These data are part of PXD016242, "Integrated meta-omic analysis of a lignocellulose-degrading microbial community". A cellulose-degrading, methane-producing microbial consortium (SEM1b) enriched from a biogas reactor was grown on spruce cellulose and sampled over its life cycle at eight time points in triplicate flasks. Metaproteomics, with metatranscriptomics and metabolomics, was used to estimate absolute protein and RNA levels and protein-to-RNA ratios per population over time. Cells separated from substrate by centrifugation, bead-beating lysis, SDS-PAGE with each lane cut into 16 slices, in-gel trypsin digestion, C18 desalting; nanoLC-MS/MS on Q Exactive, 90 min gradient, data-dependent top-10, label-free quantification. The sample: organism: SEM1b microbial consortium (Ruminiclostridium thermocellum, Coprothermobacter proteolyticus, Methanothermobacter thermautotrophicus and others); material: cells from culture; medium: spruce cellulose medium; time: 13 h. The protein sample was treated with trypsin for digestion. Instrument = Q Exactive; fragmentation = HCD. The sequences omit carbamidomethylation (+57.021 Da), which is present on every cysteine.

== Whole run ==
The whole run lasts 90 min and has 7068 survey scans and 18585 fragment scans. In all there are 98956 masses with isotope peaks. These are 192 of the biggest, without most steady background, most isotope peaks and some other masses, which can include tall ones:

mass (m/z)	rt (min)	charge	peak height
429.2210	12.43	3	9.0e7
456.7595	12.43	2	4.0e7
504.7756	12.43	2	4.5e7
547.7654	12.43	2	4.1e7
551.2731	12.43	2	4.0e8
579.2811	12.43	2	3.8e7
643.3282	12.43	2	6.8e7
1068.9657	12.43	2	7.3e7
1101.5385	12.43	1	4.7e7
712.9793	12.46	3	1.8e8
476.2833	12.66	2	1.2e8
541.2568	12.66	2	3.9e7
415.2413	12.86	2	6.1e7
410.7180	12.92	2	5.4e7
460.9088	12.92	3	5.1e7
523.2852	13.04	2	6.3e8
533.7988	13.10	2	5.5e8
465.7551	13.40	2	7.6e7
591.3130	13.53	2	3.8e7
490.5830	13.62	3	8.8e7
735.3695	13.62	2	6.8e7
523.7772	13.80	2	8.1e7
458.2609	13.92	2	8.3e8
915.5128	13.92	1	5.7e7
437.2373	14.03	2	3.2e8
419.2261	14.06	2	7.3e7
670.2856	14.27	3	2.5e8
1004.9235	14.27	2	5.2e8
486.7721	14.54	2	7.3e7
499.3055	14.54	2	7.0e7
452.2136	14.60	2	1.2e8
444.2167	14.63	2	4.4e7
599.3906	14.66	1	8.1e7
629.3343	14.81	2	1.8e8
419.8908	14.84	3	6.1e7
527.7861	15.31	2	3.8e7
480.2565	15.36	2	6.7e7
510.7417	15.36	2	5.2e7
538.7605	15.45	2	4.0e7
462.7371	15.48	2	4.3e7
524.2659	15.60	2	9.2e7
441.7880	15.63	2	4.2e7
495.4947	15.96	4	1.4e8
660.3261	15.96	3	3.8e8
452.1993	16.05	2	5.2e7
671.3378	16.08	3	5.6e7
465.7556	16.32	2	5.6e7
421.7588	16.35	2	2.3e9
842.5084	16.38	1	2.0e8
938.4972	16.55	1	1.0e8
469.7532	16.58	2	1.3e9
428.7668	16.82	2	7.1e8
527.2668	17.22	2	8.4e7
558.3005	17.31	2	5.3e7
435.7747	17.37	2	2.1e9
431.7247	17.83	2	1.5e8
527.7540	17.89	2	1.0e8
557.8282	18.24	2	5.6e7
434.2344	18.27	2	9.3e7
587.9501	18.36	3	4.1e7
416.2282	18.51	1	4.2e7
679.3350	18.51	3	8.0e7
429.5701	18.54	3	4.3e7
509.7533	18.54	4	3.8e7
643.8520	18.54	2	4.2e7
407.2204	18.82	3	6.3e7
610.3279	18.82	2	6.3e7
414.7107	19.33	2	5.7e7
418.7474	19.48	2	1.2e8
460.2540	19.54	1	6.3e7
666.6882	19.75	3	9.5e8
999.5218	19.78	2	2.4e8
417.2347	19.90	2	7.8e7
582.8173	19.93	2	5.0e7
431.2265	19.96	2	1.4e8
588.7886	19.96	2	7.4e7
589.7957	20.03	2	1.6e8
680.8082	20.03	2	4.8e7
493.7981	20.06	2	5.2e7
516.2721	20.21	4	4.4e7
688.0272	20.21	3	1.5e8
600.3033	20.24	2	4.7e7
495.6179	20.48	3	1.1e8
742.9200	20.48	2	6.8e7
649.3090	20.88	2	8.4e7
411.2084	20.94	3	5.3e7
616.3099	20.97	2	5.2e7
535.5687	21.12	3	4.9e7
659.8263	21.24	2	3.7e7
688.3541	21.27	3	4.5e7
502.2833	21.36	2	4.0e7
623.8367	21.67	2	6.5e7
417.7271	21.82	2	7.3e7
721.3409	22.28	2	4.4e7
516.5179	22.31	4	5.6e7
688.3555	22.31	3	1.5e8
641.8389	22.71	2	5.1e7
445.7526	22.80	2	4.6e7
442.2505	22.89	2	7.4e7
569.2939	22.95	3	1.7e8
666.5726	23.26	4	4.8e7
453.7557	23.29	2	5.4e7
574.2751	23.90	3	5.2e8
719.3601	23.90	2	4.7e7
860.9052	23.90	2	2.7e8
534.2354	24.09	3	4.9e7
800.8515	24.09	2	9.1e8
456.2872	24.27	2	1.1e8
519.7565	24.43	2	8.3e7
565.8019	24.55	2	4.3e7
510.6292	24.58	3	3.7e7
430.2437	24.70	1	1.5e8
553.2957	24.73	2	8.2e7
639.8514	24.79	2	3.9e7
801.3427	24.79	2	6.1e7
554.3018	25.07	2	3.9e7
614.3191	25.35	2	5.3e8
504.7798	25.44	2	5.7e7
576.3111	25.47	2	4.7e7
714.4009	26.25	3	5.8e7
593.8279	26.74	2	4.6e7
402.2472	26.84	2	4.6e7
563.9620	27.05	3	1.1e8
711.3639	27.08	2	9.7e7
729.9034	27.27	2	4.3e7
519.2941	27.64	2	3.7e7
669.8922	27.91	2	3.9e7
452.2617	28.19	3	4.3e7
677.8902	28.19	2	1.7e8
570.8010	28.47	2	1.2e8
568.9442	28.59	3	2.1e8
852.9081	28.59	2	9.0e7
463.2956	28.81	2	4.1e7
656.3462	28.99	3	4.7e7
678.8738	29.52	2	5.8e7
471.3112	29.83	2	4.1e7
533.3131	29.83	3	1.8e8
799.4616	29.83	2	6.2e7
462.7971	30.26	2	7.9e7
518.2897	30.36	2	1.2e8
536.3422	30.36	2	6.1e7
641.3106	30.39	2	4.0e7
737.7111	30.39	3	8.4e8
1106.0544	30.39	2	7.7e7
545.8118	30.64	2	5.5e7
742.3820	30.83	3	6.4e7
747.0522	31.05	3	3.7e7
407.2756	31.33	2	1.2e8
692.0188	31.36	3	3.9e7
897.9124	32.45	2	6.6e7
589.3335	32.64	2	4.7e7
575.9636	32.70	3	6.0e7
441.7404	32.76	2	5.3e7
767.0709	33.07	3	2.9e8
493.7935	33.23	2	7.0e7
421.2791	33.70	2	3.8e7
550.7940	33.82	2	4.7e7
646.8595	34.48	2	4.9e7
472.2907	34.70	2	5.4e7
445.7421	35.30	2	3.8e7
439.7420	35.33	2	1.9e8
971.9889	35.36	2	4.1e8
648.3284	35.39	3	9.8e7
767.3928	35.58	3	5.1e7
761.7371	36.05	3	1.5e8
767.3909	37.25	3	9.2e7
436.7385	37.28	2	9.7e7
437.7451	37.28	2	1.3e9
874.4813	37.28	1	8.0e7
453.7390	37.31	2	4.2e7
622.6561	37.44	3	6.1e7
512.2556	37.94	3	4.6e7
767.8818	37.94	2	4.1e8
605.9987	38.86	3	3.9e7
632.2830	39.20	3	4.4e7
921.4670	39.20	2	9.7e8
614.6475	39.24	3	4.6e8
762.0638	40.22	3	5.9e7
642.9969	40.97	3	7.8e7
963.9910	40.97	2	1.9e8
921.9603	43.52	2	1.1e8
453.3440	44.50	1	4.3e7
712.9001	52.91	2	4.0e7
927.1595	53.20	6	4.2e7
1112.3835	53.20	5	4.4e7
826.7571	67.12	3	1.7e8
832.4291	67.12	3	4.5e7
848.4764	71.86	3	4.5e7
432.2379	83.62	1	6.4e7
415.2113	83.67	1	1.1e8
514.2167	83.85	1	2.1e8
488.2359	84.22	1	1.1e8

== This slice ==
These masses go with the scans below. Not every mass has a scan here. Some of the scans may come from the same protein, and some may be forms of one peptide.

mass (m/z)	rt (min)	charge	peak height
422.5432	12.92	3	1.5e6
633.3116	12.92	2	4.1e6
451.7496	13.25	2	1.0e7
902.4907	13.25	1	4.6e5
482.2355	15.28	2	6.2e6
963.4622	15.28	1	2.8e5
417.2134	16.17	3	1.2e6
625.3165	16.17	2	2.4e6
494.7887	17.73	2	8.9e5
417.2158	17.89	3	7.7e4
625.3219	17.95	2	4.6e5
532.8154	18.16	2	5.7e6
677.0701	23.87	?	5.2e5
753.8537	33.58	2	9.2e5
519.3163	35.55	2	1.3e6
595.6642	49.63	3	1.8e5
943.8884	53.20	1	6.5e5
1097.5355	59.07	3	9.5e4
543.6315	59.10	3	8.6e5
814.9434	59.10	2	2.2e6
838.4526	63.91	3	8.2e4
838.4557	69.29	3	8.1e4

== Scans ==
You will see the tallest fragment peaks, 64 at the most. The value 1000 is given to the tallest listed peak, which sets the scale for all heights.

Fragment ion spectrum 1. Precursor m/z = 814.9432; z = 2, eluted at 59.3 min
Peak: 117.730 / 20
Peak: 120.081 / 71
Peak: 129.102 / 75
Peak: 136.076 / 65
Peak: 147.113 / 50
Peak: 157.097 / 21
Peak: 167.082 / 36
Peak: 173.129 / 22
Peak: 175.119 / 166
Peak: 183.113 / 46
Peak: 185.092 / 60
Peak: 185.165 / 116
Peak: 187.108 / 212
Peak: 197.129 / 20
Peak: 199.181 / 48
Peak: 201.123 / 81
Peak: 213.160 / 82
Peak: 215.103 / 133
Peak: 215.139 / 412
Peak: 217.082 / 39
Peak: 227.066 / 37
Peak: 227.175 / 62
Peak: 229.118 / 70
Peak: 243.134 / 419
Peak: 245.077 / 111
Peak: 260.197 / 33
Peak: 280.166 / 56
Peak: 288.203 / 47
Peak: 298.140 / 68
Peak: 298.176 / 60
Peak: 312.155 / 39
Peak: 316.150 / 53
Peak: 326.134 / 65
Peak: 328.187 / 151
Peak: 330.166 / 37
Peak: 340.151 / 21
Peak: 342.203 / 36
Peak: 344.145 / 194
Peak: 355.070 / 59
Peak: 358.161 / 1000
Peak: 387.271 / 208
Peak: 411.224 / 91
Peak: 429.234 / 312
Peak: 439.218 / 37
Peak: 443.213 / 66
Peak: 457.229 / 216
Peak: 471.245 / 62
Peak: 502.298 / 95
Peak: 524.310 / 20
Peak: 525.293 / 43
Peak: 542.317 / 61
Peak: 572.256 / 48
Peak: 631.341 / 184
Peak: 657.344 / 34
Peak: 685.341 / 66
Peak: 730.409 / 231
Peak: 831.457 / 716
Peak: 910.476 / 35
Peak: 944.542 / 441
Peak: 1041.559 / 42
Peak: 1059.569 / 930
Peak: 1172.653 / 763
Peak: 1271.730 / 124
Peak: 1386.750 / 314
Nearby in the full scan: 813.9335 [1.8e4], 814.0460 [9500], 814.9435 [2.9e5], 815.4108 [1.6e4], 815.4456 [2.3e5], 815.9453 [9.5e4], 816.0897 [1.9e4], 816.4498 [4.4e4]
Peptide matches: {"LEDVLDLTVEDVLR": "99%"}
From: Small ribosomal subunit protein uS4 (rps4, O26142, Methanothermobacter thermautotrophicus)
Interpreted peaks: 175.119 y1, 288.203 y2, 387.271 y3, 502.298 y4, 631.341 y5, 730.409 y6, 831.457 y7, 944.542 y8, 1059.569 y9, 1172.653 y10, 1271.730 y11, 1386.750 y12, 243.134 b2, 358.161 b3, 457.229 b4, 685.341 b6, 1041.559 y9-H2O, 340.151 b3-H2O, 439.218 b4-H2O, 215.139 a2, 330.166 a3, 429.234 a4, 657.344 a6, 173.129 TV-CO internal, 183.113 TV-H2O internal, 185.165 VL-CO internal, 187.108 DV-CO internal, 201.123 TV internal, 213.160 VL internal, 215.103 DV internal, 217.082 ED-CO internal, 227.066 ED-H2O internal, 229.118 LD internal, 245.077 ED internal, 326.134 EDV-H2O internal, 328.187 DVL internal, 342.203 LDL internal, 344.145 EDV internal, 443.213 DVLD internal

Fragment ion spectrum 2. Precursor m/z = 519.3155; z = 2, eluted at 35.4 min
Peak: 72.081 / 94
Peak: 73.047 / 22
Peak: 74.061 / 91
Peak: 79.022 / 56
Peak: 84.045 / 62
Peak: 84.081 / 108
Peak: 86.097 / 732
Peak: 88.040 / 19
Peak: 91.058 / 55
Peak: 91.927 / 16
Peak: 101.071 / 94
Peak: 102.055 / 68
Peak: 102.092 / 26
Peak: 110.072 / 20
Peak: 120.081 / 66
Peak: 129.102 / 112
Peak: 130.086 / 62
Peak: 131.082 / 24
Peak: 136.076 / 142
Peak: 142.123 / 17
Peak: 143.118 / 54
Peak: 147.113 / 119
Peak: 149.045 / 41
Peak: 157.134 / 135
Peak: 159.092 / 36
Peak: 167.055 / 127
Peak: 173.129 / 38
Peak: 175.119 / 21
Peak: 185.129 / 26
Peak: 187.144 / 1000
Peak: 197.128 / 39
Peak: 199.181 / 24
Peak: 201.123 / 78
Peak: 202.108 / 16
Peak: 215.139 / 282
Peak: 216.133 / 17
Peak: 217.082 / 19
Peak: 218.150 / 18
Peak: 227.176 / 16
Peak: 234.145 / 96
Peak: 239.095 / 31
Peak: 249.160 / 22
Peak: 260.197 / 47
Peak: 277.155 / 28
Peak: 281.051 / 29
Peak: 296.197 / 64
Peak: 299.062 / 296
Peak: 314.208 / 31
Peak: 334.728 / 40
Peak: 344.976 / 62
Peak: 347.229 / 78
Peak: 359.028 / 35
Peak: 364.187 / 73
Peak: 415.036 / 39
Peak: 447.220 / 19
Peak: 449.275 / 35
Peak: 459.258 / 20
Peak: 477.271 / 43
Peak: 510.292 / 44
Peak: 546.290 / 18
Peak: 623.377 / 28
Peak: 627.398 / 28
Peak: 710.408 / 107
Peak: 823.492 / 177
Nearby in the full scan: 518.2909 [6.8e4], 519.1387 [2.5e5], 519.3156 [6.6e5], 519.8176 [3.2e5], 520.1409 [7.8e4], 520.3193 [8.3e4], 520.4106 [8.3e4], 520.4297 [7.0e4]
Peptide matches: {"TLLSLYLSK": "99%"}
From: GDP-mannose pyrophosphatase (COPRO5265_0788, B5Y8N8, Coprothermobacter proteolyticus)
Interpreted peaks: 147.113 y1, 234.145 y2, 347.229 y3, 510.292 y4, 623.377 y5, 710.408 y6, 823.492 y7, 215.139 b2, 129.102 y1-H2O, 130.086 y1-NH3, 216.133 y2-H2O, 197.128 b2-H2O, 74.061 a1, 187.144 a2, 173.129 LS-CO internal, 199.181 LL-CO internal, 201.123 LS internal, 227.176 LL internal, 249.160 LY-CO internal, 277.155 LY internal, 296.197 LLS-H2O internal, 314.208 LLS internal, 364.187 SLY internal, 477.271 LSLY internal, 84.081 K-NH3 immonium, 86.097 L/I immonium, 136.076 Y immonium

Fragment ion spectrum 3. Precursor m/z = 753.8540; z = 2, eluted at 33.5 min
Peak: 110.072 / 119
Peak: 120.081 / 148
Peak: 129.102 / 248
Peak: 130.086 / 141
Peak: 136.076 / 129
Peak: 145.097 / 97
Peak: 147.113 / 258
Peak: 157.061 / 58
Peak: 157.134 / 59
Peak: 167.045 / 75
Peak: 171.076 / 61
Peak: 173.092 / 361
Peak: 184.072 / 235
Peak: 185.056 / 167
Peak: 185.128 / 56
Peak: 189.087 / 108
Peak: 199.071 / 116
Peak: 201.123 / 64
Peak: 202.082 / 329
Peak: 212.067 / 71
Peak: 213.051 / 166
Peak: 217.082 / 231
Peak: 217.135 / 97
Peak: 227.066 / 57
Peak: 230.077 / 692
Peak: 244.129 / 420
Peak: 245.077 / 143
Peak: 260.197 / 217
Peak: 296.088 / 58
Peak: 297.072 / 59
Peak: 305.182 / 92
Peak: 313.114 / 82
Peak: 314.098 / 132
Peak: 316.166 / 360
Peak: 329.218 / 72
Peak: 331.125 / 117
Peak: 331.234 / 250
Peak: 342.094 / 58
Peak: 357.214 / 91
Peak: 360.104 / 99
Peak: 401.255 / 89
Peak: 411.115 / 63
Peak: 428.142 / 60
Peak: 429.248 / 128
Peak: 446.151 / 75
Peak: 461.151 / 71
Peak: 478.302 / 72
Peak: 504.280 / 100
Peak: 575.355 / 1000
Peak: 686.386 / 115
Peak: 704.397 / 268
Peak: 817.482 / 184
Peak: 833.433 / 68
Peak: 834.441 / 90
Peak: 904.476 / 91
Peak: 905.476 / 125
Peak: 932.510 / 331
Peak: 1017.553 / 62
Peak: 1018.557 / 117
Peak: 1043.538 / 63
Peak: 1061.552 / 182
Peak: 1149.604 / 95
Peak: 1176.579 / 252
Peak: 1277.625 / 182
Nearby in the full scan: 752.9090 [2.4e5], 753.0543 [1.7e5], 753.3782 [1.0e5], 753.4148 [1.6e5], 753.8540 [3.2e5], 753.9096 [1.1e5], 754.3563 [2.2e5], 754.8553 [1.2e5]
Peptide matches: {"NDTDEDLEPFALK": "99%"}
From: GDP-mannose pyrophosphatase (COPRO5265_0788, B5Y8N8, Coprothermobacter proteolyticus)
Interpreted peaks: 147.113 y1, 260.197 y2, 331.234 y3, 478.302 y4, 575.355 y5, 704.397 y6, 817.482 y7, 932.510 y8, 1061.552 y9, 1176.579 y10, 1277.625 y11, 230.077 b2, 331.125 b3, 446.151 b4, 129.102 y1-H2O, 130.086 y1-NH3, 686.386 y6-H2O, 1043.538 y9-H2O, 212.067 b2-H2O, 213.051 b2-NH3, 313.114 b3-H2O, 314.098 b3-NH3, 428.142 b4-H2O, 202.082 a2, 157.134 AL-CO internal, 185.128 AL internal, 189.087 DT-CO internal, 199.071 DT-H2O internal, 217.082 DT internal, 227.066 DE-H2O internal, 245.077 DE internal, 316.166 PFA internal, 342.094 DED-H2O internal, 360.104 DED internal, 429.248 PFAL internal, 461.151 DTDE internal, 120.081 F immonium

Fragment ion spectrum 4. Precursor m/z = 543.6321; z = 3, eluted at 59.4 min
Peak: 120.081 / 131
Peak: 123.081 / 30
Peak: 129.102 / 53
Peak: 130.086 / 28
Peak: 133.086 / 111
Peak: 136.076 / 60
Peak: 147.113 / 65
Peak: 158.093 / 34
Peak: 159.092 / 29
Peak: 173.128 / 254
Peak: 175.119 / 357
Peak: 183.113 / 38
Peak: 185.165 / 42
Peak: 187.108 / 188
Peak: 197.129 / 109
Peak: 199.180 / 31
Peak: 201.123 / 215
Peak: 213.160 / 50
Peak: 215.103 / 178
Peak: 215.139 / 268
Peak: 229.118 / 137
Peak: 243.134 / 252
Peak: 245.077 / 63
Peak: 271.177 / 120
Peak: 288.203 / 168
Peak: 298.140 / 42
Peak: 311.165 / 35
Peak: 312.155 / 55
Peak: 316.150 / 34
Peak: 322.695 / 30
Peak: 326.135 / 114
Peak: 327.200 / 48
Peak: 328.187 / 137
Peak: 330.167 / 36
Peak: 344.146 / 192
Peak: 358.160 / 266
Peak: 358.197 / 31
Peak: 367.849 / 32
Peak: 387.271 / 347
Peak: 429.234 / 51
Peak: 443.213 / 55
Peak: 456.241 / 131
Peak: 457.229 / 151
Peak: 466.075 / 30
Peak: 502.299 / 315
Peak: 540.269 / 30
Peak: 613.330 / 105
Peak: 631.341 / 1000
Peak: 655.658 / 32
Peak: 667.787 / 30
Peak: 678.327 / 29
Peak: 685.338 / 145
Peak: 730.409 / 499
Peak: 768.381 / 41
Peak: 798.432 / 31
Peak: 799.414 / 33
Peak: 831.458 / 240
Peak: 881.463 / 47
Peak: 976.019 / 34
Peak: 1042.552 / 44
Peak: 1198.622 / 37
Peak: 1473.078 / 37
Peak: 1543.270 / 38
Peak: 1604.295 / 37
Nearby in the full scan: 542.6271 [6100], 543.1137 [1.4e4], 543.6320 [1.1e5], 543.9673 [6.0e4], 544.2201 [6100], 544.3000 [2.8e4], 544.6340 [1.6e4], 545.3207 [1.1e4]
Same neutral mass as scan 1, at another charge and at about the same time. Recurring here: scan 1's b6, y1, y2, y3, y4, y5, y6 and y7.
Peptide matches: {"LEDVLDLTVEDVLR": "99%"}
From: Small ribosomal subunit protein uS4 (rps4, O26142, Methanothermobacter thermautotrophicus)
Interpreted peaks: 175.119 y1, 288.203 y2, 387.271 y3, 502.299 y4, 631.341 y5, 730.409 y6, 831.458 y7, 243.134 b2, 358.160 b3, 457.229 b4, 685.338 b6, 798.432 b7, 158.093 y1-NH3, 271.177 y2-NH3, 613.330 y5-H2O, 881.463 b8-H2O, 215.139 a2, 330.167 a3, 429.234 a4, 173.128 TV-CO internal, 183.113 TV-H2O internal, 185.165 VL-CO internal, 187.108 DV-CO internal, 201.123 TV internal, 213.160 VL internal, 215.103 DV internal, 229.118 LD internal, 245.077 ED internal, 326.135 EDV-H2O internal, 328.187 DVL internal, 344.146 EDV internal, 443.213 DVLD internal

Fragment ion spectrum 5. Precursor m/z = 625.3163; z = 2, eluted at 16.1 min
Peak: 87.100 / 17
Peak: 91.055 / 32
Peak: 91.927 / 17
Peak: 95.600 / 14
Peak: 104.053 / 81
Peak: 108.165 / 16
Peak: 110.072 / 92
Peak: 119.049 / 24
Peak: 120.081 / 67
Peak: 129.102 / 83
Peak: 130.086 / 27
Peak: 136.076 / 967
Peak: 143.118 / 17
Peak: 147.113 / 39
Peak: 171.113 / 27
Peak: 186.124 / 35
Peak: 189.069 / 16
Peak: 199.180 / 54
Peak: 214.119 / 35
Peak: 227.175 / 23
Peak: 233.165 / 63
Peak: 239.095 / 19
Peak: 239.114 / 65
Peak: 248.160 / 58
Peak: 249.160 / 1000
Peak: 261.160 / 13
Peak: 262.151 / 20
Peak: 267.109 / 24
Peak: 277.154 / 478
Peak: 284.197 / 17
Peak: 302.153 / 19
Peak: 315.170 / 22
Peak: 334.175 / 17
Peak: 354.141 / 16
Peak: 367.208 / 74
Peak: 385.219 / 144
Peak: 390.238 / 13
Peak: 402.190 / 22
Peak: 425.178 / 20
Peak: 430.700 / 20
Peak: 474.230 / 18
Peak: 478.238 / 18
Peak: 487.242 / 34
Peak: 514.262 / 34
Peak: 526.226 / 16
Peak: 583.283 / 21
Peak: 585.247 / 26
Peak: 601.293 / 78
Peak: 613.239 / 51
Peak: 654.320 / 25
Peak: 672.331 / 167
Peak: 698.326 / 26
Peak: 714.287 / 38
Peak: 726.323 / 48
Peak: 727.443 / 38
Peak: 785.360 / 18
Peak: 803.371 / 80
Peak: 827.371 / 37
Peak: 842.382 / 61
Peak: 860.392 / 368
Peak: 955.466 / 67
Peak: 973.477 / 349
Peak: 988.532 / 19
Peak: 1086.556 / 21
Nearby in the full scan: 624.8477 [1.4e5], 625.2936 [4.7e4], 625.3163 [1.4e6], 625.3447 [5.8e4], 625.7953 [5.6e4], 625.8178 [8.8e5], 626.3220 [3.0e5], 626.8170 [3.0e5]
Peptide matches: {"YLLGMASEHTK": "99%"}
From: a variant or close relative of Small ribosomal subunit protein uS4 (rps4, O26142, Methanothermobacter thermautotrophicus)
Interpreted peaks: 147.113 y1, 248.160 y2, 385.219 y3, 514.262 y4, 601.293 y5, 672.331 y6, 803.371 y7, 402.190 y7 2+, 860.392 y8, 430.700 y8 2+, 973.477 y9, 487.242 y9 2+, 1086.556 y10, 277.154 b2, 390.238 b3, 129.102 y1-H2O, 130.086 y1-NH3, 367.208 y3-H2O, 583.283 y5-H2O, 654.320 y6-H2O, 785.360 y7-H2O, 842.382 y8-H2O, 955.466 y9-H2O, 478.238 y9-H2O 2+, 249.160 a2, 143.118 LG-CO internal, 171.113 LG internal, 189.069 GM internal, 199.180 LL-CO internal, 227.175 LL internal, 239.114 HT internal, 267.109 EH internal, 284.197 LLG internal, 302.153 LGM internal, 354.141 SEH internal, 425.178 ASEH internal, 104.053 M immonium, 110.072 H immonium, 136.076 Y immonium

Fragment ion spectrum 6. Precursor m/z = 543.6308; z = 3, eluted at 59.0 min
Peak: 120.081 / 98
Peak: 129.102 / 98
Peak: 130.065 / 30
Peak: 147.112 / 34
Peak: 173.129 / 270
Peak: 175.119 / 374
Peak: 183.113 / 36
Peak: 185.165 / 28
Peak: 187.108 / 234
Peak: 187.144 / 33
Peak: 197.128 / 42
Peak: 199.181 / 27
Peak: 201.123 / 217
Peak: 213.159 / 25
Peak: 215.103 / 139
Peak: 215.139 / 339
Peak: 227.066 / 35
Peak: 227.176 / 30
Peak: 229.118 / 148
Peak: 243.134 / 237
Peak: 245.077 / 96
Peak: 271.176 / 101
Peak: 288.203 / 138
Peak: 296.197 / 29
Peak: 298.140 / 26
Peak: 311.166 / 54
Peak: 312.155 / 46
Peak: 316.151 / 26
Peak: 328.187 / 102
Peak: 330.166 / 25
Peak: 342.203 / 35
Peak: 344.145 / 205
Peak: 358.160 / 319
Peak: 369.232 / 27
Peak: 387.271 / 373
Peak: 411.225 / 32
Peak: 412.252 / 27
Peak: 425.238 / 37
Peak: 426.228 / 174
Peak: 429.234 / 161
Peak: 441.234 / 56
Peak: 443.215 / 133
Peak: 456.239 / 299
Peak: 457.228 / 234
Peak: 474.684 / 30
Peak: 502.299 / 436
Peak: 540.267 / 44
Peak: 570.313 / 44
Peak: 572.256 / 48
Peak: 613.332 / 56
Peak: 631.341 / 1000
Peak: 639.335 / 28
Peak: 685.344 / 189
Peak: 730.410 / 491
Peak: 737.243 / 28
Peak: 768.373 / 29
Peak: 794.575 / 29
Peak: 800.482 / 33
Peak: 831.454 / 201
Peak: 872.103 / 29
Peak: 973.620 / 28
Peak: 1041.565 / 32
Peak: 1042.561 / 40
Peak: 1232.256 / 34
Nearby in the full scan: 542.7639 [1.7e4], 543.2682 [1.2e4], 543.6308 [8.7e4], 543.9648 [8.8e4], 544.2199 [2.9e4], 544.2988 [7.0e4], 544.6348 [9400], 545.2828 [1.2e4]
The same neutral mass as scan 1, in a different charge state and at about the same time. The peaks in common include scan 1's b6, y1, y2, y3, y4, y5, y6 and y7.
Peptide matches: {"LEDVLDLTVEDVLR": "99%"}
From: Small ribosomal subunit protein uS4 (rps4, O26142, Methanothermobacter thermautotrophicus)
Interpreted peaks: 175.119 y1, 288.203 y2, 387.271 y3, 502.299 y4, 631.341 y5, 730.410 y6, 831.454 y7, 243.134 b2, 358.160 b3, 457.228 b4, 570.313 b5, 685.344 b6, 271.176 y2-NH3, 613.332 y5-H2O, 1041.565 y9-H2O, 215.139 a2, 330.166 a3, 429.234 a4, 173.129 TV-CO internal, 183.113 TV-H2O internal, 185.165 VL-CO internal, 187.108 DV-CO internal, 201.123 TV internal, 213.159 VL internal, 215.103 DV internal, 227.066 ED-H2O internal, 229.118 LD internal, 245.077 ED internal, 328.187 DVL internal, 342.203 LDL internal, 344.145 EDV internal, 443.215 DVLD internal, 1042.561 y9-H2O isotope

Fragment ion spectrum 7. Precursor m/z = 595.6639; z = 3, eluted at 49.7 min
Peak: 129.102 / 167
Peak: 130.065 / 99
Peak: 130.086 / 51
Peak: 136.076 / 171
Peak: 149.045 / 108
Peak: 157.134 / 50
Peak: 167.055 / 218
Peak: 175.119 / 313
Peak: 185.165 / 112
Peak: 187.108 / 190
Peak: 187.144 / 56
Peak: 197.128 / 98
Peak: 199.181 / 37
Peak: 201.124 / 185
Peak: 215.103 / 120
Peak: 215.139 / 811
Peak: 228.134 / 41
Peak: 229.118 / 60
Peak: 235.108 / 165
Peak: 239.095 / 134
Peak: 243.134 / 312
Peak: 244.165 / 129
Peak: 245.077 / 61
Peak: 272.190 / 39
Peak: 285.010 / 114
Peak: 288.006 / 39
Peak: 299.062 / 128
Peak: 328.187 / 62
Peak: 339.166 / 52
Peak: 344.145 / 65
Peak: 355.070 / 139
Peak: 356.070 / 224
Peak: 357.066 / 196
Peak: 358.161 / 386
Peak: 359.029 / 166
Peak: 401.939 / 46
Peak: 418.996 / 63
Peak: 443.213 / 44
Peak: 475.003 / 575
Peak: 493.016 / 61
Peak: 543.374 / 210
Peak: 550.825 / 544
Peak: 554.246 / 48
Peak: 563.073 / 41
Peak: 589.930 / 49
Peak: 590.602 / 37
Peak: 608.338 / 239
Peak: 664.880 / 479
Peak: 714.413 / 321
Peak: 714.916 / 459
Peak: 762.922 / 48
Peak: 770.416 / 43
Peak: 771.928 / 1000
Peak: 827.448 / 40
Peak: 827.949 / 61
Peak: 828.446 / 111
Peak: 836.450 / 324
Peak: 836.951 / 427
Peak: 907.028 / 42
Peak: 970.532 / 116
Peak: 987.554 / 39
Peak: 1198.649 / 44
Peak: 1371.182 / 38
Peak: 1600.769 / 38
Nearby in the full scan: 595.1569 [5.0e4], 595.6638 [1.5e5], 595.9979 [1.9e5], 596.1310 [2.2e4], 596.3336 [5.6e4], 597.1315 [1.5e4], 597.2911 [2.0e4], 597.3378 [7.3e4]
Against scan 4, this peptide measures about 156.10 Da heavier. Shared peaks include scan 4's b2, b3 and y1. Shifted by that mass: that scan's y3 to 543.374 (y4 here), y7 to 987.554 (y8 here).
Peptide matches: {"LEDVLDLTVEDVLRR": "99%"}
From: Small ribosomal subunit protein uS4 (rps4, O26142, Methanothermobacter thermautotrophicus)
Interpreted peaks: 175.119 y1, 543.374 y4, 272.190 y4 2+, 987.554 y8, 550.825 y9 2+, 608.338 y10 2+, 664.880 y11 2+, 714.413 y12 2+, 771.928 y13 2+, 836.450 y14 2+, 243.134 b2, 358.161 b3, 770.416 y6-NH3, 970.532 y8-NH3, 1198.649 y10-NH3, 762.922 y13-H2O 2+, 827.448 y14-H2O 2+, 215.139 a2, 187.108 DV-CO internal, 201.124 TV internal, 215.103 DV internal, 229.118 LD internal, 245.077 ED internal, 328.187 DVL internal, 344.145 EDV internal, 443.213 DVLD internal, 714.916 y12 2+ isotope, 827.949 y14-H2O 2+ isotope, 828.446 y14-H2O 2+ 2nd isotope, 836.951 y14 2+ isotope

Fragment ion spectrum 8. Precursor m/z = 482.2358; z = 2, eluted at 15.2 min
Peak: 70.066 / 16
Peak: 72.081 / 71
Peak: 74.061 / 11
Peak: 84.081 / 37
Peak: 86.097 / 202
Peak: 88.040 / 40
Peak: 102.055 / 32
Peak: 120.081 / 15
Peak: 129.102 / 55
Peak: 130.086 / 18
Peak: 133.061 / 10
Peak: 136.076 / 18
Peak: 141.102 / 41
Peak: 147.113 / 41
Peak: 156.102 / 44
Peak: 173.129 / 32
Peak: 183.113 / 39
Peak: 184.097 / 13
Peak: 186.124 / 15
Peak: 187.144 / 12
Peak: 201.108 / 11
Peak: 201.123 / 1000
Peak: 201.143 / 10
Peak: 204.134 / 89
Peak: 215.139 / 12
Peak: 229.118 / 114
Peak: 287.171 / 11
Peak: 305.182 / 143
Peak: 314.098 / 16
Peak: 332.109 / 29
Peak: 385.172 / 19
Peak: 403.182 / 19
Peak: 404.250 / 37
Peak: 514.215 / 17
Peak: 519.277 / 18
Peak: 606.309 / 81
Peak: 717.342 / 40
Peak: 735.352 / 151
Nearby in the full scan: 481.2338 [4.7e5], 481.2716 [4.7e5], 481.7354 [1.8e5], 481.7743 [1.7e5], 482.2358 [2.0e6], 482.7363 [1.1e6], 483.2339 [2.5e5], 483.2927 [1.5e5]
Peptide matches: {"IDESDKEK": "90%"}
From: DNA-directed DNA polymerase (dnaX, F4LSQ9, Tepidanaerobacter acetatoxydans)
Interpreted peaks: 147.113 y1, 404.250 y3, 519.277 y4, 606.309 y5, 735.352 y6, 229.118 b2, 129.102 y1-H2O, 130.086 y1-NH3, 717.342 y6-H2O, 201.123 a2, 314.098 DES-H2O internal, 332.109 DES internal, 84.081 K-NH3 immonium, 86.097 L/I immonium, 88.040 D immonium, 102.055 E immonium

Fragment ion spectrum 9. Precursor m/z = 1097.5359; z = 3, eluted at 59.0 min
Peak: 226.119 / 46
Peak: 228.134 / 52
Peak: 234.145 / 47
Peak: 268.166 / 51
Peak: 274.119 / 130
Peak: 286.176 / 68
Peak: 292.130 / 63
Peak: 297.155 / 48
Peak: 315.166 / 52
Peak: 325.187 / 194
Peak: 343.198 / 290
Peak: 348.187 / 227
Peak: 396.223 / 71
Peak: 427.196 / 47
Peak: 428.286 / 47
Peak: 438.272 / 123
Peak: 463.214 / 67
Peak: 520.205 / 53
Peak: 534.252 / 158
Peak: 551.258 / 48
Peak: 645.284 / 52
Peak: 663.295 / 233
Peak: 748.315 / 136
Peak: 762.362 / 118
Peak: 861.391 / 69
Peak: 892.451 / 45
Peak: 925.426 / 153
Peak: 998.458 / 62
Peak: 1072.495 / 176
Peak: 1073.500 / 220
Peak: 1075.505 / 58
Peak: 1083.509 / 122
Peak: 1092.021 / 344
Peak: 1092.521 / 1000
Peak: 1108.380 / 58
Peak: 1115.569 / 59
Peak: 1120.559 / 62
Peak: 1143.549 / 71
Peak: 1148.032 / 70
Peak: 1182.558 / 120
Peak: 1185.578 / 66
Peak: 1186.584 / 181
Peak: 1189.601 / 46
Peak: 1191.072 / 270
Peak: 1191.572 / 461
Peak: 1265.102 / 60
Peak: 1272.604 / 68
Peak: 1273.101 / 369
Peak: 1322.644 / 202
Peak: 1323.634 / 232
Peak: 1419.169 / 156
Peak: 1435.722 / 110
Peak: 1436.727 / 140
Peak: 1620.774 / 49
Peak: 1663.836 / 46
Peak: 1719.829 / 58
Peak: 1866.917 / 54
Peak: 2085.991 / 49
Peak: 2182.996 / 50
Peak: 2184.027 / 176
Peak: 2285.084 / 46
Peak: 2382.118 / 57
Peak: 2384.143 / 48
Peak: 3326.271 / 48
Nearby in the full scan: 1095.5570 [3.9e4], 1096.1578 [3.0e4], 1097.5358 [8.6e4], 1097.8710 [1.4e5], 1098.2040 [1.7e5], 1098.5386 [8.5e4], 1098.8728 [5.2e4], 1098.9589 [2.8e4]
Peptide matches: {"SVVGLGSFYPTPGYSDEVIHLFYVEADNSK": "99%"}
From: GDP-mannose pyrophosphatase (COPRO5265_0788, B5Y8N8, Coprothermobacter proteolyticus)
Interpreted peaks: 234.145 y2, 348.187 y3, 463.214 y4, 534.252 y5, 663.295 y6, 762.362 y7, 925.426 y8, 1072.495 y9, 1185.578 y10, 1322.644 y11, 1435.722 y12, 1663.836 y14, 2085.991 y18, 1092.021 y19 2+, 1191.072 y21 2+, 1272.604 y22 2+, 286.176 b3, 343.198 b4, 645.284 y6-H2O, 1083.509 y19-NH3 2+, 1182.558 y21-NH3 2+, 268.166 b3-H2O, 325.187 b4-H2O, 438.272 b5-H2O, 892.451 b9-H2O, 228.134 GLG internal, 274.119 GSF-H2O internal, 292.130 GSF internal, 315.166 GLGS internal, 520.205 PGYSD internal, 1073.500 y9 isotope, 1191.572 y21 2+ isotope, 1436.727 y12 isotope

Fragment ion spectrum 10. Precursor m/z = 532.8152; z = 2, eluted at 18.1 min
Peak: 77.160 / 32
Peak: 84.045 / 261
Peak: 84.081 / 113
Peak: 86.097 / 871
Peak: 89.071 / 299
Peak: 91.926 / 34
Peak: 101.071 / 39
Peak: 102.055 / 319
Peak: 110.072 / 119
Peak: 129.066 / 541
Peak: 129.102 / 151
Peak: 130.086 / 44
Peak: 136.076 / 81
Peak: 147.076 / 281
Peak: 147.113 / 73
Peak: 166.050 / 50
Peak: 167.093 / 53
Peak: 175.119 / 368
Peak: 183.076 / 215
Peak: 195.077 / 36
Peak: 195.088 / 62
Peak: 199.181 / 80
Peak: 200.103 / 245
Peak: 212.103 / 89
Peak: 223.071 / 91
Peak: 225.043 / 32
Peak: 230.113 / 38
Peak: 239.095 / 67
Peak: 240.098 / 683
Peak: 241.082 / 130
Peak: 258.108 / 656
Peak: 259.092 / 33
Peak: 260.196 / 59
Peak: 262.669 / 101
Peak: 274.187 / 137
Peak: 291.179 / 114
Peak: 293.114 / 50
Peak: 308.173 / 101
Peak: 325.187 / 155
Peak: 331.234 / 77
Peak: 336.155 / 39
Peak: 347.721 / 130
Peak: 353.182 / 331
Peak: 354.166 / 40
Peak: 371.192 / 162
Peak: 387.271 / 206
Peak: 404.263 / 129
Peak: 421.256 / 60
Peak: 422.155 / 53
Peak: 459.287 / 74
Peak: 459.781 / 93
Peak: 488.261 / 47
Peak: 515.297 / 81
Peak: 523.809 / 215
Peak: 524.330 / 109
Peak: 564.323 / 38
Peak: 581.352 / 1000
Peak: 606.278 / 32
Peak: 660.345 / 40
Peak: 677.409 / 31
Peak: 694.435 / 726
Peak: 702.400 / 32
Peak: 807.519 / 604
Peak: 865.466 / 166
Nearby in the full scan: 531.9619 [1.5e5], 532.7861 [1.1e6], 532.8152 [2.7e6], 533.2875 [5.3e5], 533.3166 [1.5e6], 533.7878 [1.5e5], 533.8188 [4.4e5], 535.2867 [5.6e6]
Peptide matches: {"EQLLGHLVR": "99%"}
From: Small ribosomal subunit protein uS4 (rps4, O26142, Methanothermobacter thermautotrophicus)
Interpreted peaks: 175.119 y1, 274.187 y2, 387.271 y3, 524.330 y4, 262.669 y4 2+, 581.352 y5, 291.179 y5 2+, 694.435 y6, 347.721 y6 2+, 807.519 y7, 404.263 y7 2+, 258.108 b2, 371.192 b3, 564.323 y5-NH3, 677.409 y6-NH3, 459.781 y8-NH3 2+, 240.098 b2-H2O, 241.082 b2-NH3, 353.182 b3-H2O, 354.166 b3-NH3, 660.345 b6-H2O, 102.055 a1, 230.113 a2, 523.809 parent-H2O 2+, 167.093 GH-CO internal, 195.088 GH internal, 308.173 LGH internal, 421.256 LLGH internal, 84.045 E-H2O immonium, 86.097 L/I immonium, 101.071 Q immonium, 110.072 H immonium

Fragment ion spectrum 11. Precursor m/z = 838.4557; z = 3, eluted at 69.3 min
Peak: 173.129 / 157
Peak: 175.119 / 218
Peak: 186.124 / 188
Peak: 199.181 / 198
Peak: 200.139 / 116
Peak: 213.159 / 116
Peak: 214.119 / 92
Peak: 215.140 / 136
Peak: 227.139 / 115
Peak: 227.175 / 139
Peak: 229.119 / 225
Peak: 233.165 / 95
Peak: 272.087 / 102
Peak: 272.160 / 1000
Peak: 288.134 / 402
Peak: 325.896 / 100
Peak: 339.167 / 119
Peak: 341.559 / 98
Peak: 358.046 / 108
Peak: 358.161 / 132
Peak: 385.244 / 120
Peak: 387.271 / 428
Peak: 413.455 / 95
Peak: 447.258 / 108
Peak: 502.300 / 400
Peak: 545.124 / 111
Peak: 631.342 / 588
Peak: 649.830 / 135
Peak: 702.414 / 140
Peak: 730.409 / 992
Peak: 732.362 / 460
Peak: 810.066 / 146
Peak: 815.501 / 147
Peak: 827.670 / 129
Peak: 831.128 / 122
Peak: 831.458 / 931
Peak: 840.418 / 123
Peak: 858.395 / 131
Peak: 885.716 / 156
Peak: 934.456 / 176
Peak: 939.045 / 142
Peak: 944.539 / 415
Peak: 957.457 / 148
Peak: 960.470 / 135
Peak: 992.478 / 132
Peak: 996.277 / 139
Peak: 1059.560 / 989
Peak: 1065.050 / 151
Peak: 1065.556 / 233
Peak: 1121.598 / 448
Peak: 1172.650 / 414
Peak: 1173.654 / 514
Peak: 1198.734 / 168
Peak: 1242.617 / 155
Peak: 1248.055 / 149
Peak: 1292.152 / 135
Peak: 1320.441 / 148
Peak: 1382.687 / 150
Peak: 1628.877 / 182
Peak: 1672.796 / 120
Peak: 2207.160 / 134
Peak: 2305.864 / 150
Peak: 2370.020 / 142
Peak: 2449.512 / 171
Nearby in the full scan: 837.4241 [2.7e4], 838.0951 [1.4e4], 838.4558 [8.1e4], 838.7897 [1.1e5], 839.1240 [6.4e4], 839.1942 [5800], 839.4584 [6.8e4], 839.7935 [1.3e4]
Against scan 4, this peptide measures about 884.47 Da heavier. Shared peaks include scan 4's y1, y3, y4, y5, y6 and y7. Moved by the same mass: scan 4's b3 to 1242.617 (b12 here), y2 to 1172.650 (y10 here).
Peptide matches: {"TGILN[Deamidated]EGAKLEDVLDLTVEDVLR": "90%"}
From: Small ribosomal subunit protein uS4 (rps4, O26142, Methanothermobacter thermautotrophicus)
Interpreted peaks: 175.119 y1, 387.271 y3, 502.300 y4, 631.342 y5, 730.409 y6, 831.458 y7, 944.539 y8, 1059.560 y9, 1172.650 y10, 1628.877 y14, 1065.050 y19 2+, 1121.598 y20 2+, 272.160 b3, 385.244 b4, 1242.617 b12, 199.181 IL-CO internal, 200.139 AK internal, 213.159 VL internal, 215.140 LT internal, 227.175 IL internal, 229.119 LN[Deamidated] internal, 358.161 LN[Deamidated]E internal, 1065.556 y19 2+ isotope, 1173.654 y10 isotope

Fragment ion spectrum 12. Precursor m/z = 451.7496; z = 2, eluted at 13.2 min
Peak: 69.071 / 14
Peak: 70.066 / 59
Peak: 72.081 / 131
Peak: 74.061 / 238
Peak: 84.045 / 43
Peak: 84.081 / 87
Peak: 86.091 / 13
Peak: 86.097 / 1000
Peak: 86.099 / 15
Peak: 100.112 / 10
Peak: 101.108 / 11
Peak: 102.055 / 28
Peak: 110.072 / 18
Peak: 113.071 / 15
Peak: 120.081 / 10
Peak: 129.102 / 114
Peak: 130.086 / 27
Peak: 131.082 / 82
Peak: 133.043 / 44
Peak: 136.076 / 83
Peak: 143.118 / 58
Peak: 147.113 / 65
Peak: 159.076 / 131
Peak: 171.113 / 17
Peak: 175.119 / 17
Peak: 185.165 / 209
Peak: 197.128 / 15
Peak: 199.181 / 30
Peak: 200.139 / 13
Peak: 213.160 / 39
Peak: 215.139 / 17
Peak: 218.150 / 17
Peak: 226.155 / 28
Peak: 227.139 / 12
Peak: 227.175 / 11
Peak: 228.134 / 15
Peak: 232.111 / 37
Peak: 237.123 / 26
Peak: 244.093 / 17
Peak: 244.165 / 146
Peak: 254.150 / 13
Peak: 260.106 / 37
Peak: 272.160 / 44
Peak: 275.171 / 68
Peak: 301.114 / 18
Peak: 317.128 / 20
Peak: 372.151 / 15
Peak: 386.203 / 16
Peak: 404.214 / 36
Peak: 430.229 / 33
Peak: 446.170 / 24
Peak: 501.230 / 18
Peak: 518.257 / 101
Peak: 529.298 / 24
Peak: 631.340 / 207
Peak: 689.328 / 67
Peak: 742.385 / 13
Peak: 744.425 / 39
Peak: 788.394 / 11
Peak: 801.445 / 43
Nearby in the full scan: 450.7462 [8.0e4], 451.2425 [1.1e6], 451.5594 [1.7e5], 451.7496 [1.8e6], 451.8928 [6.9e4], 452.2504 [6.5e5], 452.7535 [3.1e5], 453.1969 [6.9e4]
Peptide matches: {"TGILNEGAK": "99%"}
From: Small ribosomal subunit protein uS4 (rps4, O26142, Methanothermobacter thermautotrophicus)
Interpreted peaks: 147.113 y1, 218.150 y2, 275.171 y3, 404.214 y4, 518.257 y5, 631.340 y6, 744.425 y7, 801.445 y8, 159.076 b2, 272.160 b3, 129.102 y1-H2O, 130.086 y1-NH3, 200.139 y2-H2O, 386.203 y4-H2O, 501.230 y5-NH3, 254.150 b3-H2O, 74.061 a1, 131.082 a2, 244.165 a3, 143.118 GI-CO internal, 171.113 GI internal, 199.181 IL-CO internal, 227.175 IL internal, 228.134 LN internal, 244.093 NE internal, 301.114 NEG internal, 372.151 NEGA internal, 84.045 E-H2O immonium, 84.081 K-NH3 immonium, 86.097 L/I immonium, 101.108 K immonium, 102.055 E immonium

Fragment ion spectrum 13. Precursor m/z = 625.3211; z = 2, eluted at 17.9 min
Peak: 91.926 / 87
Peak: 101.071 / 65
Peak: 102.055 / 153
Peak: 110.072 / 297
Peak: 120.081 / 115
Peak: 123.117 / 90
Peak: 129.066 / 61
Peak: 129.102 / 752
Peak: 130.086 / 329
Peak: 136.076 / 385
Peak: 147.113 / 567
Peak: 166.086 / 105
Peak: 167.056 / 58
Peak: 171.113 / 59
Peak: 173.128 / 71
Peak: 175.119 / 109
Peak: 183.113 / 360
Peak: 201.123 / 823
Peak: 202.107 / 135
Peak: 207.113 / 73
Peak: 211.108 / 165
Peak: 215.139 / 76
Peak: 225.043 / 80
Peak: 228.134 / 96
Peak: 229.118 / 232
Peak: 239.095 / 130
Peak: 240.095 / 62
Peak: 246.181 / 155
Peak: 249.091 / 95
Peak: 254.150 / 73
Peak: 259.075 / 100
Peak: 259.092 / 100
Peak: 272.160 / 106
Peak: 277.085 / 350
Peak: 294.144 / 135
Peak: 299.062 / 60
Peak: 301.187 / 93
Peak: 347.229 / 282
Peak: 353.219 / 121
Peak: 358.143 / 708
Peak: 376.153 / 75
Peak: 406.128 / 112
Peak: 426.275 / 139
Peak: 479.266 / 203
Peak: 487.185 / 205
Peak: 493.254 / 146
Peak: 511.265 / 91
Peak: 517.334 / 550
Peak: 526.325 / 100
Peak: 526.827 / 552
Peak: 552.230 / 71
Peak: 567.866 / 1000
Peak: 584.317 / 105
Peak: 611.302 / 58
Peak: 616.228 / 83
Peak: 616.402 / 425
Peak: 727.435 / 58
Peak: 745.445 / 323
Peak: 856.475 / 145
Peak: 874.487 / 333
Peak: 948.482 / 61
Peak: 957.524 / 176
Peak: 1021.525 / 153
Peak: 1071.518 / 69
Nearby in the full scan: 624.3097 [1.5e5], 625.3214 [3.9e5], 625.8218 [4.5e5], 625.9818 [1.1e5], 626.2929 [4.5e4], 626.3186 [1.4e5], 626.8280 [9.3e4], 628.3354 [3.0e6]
Peptide matches: {"EVM[Oxidation]EEVGLTVK": "99%"}
From: GDP-mannose pyrophosphatase (COPRO5265_0788, B5Y8N8, Coprothermobacter proteolyticus)
Interpreted peaks: 147.113 y1, 246.181 y2, 347.229 y3, 517.334 y5, 616.402 y6, 745.445 y7, 874.487 y8, 1021.525 y9, 511.265 y9 2+, 229.118 b2, 376.153 b3, 129.102 y1-H2O, 130.086 y1-NH3, 727.435 y7-H2O, 856.475 y8-H2O, 957.524 y9-CH4SO, 479.266 y9-CH4SO 2+, 211.108 b2-H2O, 358.143 b3-H2O, 487.185 b4-H2O, 616.228 b5-H2O, 102.055 a1, 201.123 a2, 171.113 GL internal, 215.139 LT internal, 249.091 M[Oxidation]E-CO internal, 254.150 GLT-H2O internal, 259.075 M[Oxidation]E-H2O internal, 259.092 EE internal, 272.160 GLT internal, 277.085 M[Oxidation]E internal, 406.128 M[Oxidation]EE internal

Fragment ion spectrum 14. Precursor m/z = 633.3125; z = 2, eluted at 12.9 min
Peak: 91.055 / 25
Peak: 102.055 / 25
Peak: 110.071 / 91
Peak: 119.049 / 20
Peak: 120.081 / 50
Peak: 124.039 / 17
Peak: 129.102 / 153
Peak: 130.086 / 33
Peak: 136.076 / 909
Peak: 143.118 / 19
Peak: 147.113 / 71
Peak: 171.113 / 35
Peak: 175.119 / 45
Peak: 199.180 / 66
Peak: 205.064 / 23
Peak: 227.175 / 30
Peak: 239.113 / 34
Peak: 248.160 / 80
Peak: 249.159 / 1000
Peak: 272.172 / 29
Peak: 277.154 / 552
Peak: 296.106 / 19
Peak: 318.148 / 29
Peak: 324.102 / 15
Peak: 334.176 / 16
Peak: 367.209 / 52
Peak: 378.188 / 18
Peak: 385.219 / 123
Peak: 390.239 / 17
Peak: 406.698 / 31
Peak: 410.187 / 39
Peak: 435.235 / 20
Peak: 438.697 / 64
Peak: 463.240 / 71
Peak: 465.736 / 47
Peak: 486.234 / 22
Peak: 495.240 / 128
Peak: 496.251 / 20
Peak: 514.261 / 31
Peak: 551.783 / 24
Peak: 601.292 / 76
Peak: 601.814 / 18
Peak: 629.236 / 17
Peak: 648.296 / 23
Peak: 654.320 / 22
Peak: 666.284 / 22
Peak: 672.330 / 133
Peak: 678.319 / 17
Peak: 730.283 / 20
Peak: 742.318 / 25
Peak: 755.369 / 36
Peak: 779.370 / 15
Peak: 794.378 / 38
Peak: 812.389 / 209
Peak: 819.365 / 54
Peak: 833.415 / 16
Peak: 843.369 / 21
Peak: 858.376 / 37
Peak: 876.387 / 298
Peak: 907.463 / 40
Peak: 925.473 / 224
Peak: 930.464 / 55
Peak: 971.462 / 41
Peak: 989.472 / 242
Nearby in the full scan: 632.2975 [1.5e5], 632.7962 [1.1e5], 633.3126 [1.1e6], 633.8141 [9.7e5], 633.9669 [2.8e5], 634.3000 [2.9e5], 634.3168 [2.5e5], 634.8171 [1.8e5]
Compared with scan 5, this peptide measures about 15.99 Da heavier. Recurring here: that scan's b2, b3, y1, y2, y3, y4, y5 and y6. Shifted by that mass, divided by the ion's charge: that scan's y7 to 819.365, y7 2+ to 410.187, y8 to 876.387, y8 2+ to 438.697, y9 to 989.472.
Peptide matches: {"YLLGM[Oxidation]ASEHTK": "99%"}
From: a variant or close relative of Small ribosomal subunit protein uS4 (rps4, O26142, Methanothermobacter thermautotrophicus)
Interpreted peaks: 147.113 y1, 248.160 y2, 385.219 y3, 514.261 y4, 601.292 y5, 672.330 y6, 819.365 y7, 410.187 y7 2+, 876.387 y8, 438.697 y8 2+, 989.472 y9, 495.240 y9 2+, 551.783 y10 2+, 277.154 b2, 390.239 b3, 129.102 y1-H2O, 130.086 y1-NH3, 367.209 y3-H2O, 496.251 y4-H2O, 654.320 y6-H2O, 755.369 y7-CH4SO, 378.188 y7-CH4SO 2+, 812.389 y8-CH4SO, 858.376 y8-H2O, 406.698 y8-CH4SO 2+, 925.473 y9-CH4SO, 971.462 y9-H2O, 463.240 y9-CH4SO 2+, 486.234 y9-H2O 2+, 249.159 a2, 143.118 LG-CO internal, 171.113 LG internal, 199.180 LL-CO internal, 205.064 GM[Oxidation] internal, 227.175 LL internal, 239.113 HT internal, 318.148 LGM[Oxidation] internal, 102.055 E immonium, 110.071 H immonium, 136.076 Y immonium

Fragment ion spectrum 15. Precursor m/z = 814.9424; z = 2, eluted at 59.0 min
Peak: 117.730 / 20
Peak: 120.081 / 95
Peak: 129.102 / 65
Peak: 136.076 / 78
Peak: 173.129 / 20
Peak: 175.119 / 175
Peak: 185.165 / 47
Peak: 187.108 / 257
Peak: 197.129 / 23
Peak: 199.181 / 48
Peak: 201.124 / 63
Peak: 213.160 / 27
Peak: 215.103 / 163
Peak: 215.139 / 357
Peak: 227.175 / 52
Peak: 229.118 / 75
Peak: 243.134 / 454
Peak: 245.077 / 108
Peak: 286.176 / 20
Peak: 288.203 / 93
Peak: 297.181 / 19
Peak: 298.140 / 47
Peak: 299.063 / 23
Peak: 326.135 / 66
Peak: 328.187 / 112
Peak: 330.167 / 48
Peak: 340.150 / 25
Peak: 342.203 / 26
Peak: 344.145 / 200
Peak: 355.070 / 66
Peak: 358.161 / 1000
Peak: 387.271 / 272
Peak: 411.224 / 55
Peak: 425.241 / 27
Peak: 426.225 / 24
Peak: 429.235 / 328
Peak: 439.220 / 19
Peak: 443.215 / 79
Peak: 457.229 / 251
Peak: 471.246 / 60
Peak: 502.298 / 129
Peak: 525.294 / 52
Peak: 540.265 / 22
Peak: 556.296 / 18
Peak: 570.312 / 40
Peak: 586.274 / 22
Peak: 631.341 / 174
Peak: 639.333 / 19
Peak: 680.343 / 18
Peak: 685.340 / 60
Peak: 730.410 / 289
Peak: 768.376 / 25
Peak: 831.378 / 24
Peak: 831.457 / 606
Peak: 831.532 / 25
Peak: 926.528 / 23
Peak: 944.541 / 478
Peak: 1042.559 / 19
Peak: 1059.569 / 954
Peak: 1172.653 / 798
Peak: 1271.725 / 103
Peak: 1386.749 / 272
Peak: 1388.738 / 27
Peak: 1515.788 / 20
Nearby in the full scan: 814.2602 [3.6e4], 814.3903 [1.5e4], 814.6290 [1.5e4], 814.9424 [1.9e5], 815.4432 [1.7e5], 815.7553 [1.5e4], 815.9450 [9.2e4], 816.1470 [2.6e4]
The same neutral mass as scan 6, at another charge and at about the same time. The peaks in common include scan 6's b6, y1, y2, y3, y4, y5, y6 and y7.
Peptide matches: {"LEDVLDLTVEDVLR": "99%"}
From: Small ribosomal subunit protein uS4 (rps4, O26142, Methanothermobacter thermautotrophicus)
Interpreted peaks: 175.119 y1, 288.203 y2, 387.271 y3, 502.298 y4, 631.341 y5, 730.410 y6, 831.457 y7, 944.541 y8, 1059.569 y9, 1172.653 y10, 1271.725 y11, 1386.749 y12, 1515.788 y13, 243.134 b2, 358.161 b3, 457.229 b4, 570.312 b5, 685.340 b6, 926.528 y8-H2O, 340.150 b3-H2O, 439.220 b4-H2O, 215.139 a2, 330.167 a3, 429.235 a4, 173.129 TV-CO internal, 185.165 VL-CO internal, 187.108 DV-CO internal, 201.124 TV internal, 213.160 VL internal, 215.103 DV internal, 229.118 LD internal, 245.077 ED internal, 326.135 EDV-H2O internal, 328.187 DVL internal, 342.203 LDL internal, 344.145 EDV internal, 443.215 DVLD internal

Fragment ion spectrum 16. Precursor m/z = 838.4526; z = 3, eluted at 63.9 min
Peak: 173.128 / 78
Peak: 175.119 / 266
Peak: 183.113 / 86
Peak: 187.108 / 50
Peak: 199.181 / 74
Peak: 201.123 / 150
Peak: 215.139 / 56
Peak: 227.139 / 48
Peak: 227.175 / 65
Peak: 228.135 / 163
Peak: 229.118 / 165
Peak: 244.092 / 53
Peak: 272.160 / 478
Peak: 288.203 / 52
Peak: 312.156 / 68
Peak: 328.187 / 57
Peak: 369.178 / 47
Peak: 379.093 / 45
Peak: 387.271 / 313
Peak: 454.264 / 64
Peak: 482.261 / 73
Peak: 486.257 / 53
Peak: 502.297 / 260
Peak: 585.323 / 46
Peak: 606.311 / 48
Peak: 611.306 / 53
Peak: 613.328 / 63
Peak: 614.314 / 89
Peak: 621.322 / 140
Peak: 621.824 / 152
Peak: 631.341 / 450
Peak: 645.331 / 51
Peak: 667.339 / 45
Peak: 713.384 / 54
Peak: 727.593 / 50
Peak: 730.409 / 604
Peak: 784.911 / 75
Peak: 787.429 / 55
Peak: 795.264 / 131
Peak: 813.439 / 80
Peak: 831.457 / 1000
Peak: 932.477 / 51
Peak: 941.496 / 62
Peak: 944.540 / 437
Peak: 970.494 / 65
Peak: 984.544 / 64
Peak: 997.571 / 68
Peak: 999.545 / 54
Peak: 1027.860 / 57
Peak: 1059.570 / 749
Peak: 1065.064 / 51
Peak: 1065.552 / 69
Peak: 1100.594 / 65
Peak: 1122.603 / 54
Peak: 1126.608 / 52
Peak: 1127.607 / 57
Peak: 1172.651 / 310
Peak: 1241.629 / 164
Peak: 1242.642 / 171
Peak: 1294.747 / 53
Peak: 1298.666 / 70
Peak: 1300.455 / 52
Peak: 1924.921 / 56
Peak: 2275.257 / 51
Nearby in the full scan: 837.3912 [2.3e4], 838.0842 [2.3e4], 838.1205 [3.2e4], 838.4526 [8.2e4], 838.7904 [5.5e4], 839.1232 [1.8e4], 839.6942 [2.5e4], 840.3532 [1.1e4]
Peptide matches: {"TGILNEGAKLEDVLDLTVEDVLR via the M+1 peak": "85%"}
From: Small ribosomal subunit protein uS4 (rps4, O26142, Methanothermobacter thermautotrophicus)
Interpreted peaks: 175.119 y1, 288.203 y2, 387.271 y3, 502.297 y4, 631.341 y5, 730.409 y6, 831.457 y7, 944.540 y8, 1059.570 y9, 1172.651 y10, 272.160 b3, 997.571 b10, 1126.608 b11, 1241.629 b12, 621.322 b12 2+, 784.911 b15 2+, 613.328 y5-H2O, 614.314 y5-NH3, 713.384 y6-NH3, 813.439 y7-H2O, 482.261 b5-NH3, 611.306 b6-NH3, 667.339 b7-H2O, 173.128 TV-CO internal, 183.113 TV-H2O internal, 199.181 IL-CO internal, 201.123 TV internal, 215.139 LT internal, 227.175 IL internal, 228.135 LN internal, 229.118 LD internal, 244.092 NE internal, 328.187 DVL internal, 486.257 KLED internal, 621.824 b12 2+ isotope, 1127.607 b11 isotope, 1242.642 b12 isotope

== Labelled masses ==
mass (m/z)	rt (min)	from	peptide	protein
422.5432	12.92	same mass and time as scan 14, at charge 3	YLLGM[Oxidation]ASEHTK	a variant or close relative of rps4
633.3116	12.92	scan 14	YLLGM[Oxidation]ASEHTK	a variant or close relative of rps4
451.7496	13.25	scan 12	TGILNEGAK	rps4
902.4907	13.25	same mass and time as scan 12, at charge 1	TGILNEGAK	rps4
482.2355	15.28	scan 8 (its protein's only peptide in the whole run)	IDESDKEK	dnaX (rests on one peptide)
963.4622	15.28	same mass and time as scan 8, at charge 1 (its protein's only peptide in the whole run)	IDESDKEK	dnaX (rests on one peptide)
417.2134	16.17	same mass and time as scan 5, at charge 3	YLLGMASEHTK	a variant or close relative of rps4
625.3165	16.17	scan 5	YLLGMASEHTK	a variant or close relative of rps4
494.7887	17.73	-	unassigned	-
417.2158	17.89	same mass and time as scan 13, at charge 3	EVM[Oxidation]EEVGLTVK	GDP-mannose pyrophosphatase (B5Y8N8)
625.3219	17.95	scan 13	EVM[Oxidation]EEVGLTVK	GDP-mannose pyrophosphatase (B5Y8N8)
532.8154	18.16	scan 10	EQLLGHLVR	rps4
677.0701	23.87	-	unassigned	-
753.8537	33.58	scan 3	NDTDEDLEPFALK	GDP-mannose pyrophosphatase (B5Y8N8)
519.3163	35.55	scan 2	TLLSLYLSK	GDP-mannose pyrophosphatase (B5Y8N8)
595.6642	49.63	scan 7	LEDVLDLTVEDVLRR	rps4
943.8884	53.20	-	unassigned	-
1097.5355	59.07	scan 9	SVVGLGSFYPTPGYSDEVIHLFYVEADNSK	GDP-mannose pyrophosphatase (B5Y8N8)
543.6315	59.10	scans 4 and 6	LEDVLDLTVEDVLR	rps4
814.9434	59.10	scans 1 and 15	LEDVLDLTVEDVLR	rps4
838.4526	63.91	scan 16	TGILNEGAKLEDVLDLTVEDVLR via the M+1 peak	rps4
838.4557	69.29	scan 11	TGILN[Deamidated]EGAKLEDVLDLTVEDVLR	rps4

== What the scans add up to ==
- Scans 1, 4, 5, 6, 7, 10, 11, 12, 14, 15 and 16: 6 peptides of Small ribosomal subunit protein uS4 (rps4, O26142, Methanothermobacter thermautotrophicus) or of its close relatives.
- Scans 2, 3, 9 and 13: 4 peptides of GDP-mannose pyrophosphatase (COPRO5265_0788, B5Y8N8, Coprothermobacter proteolyticus). These scans cover residues 72-112, 116-128 and 142-150 of its 161 residues.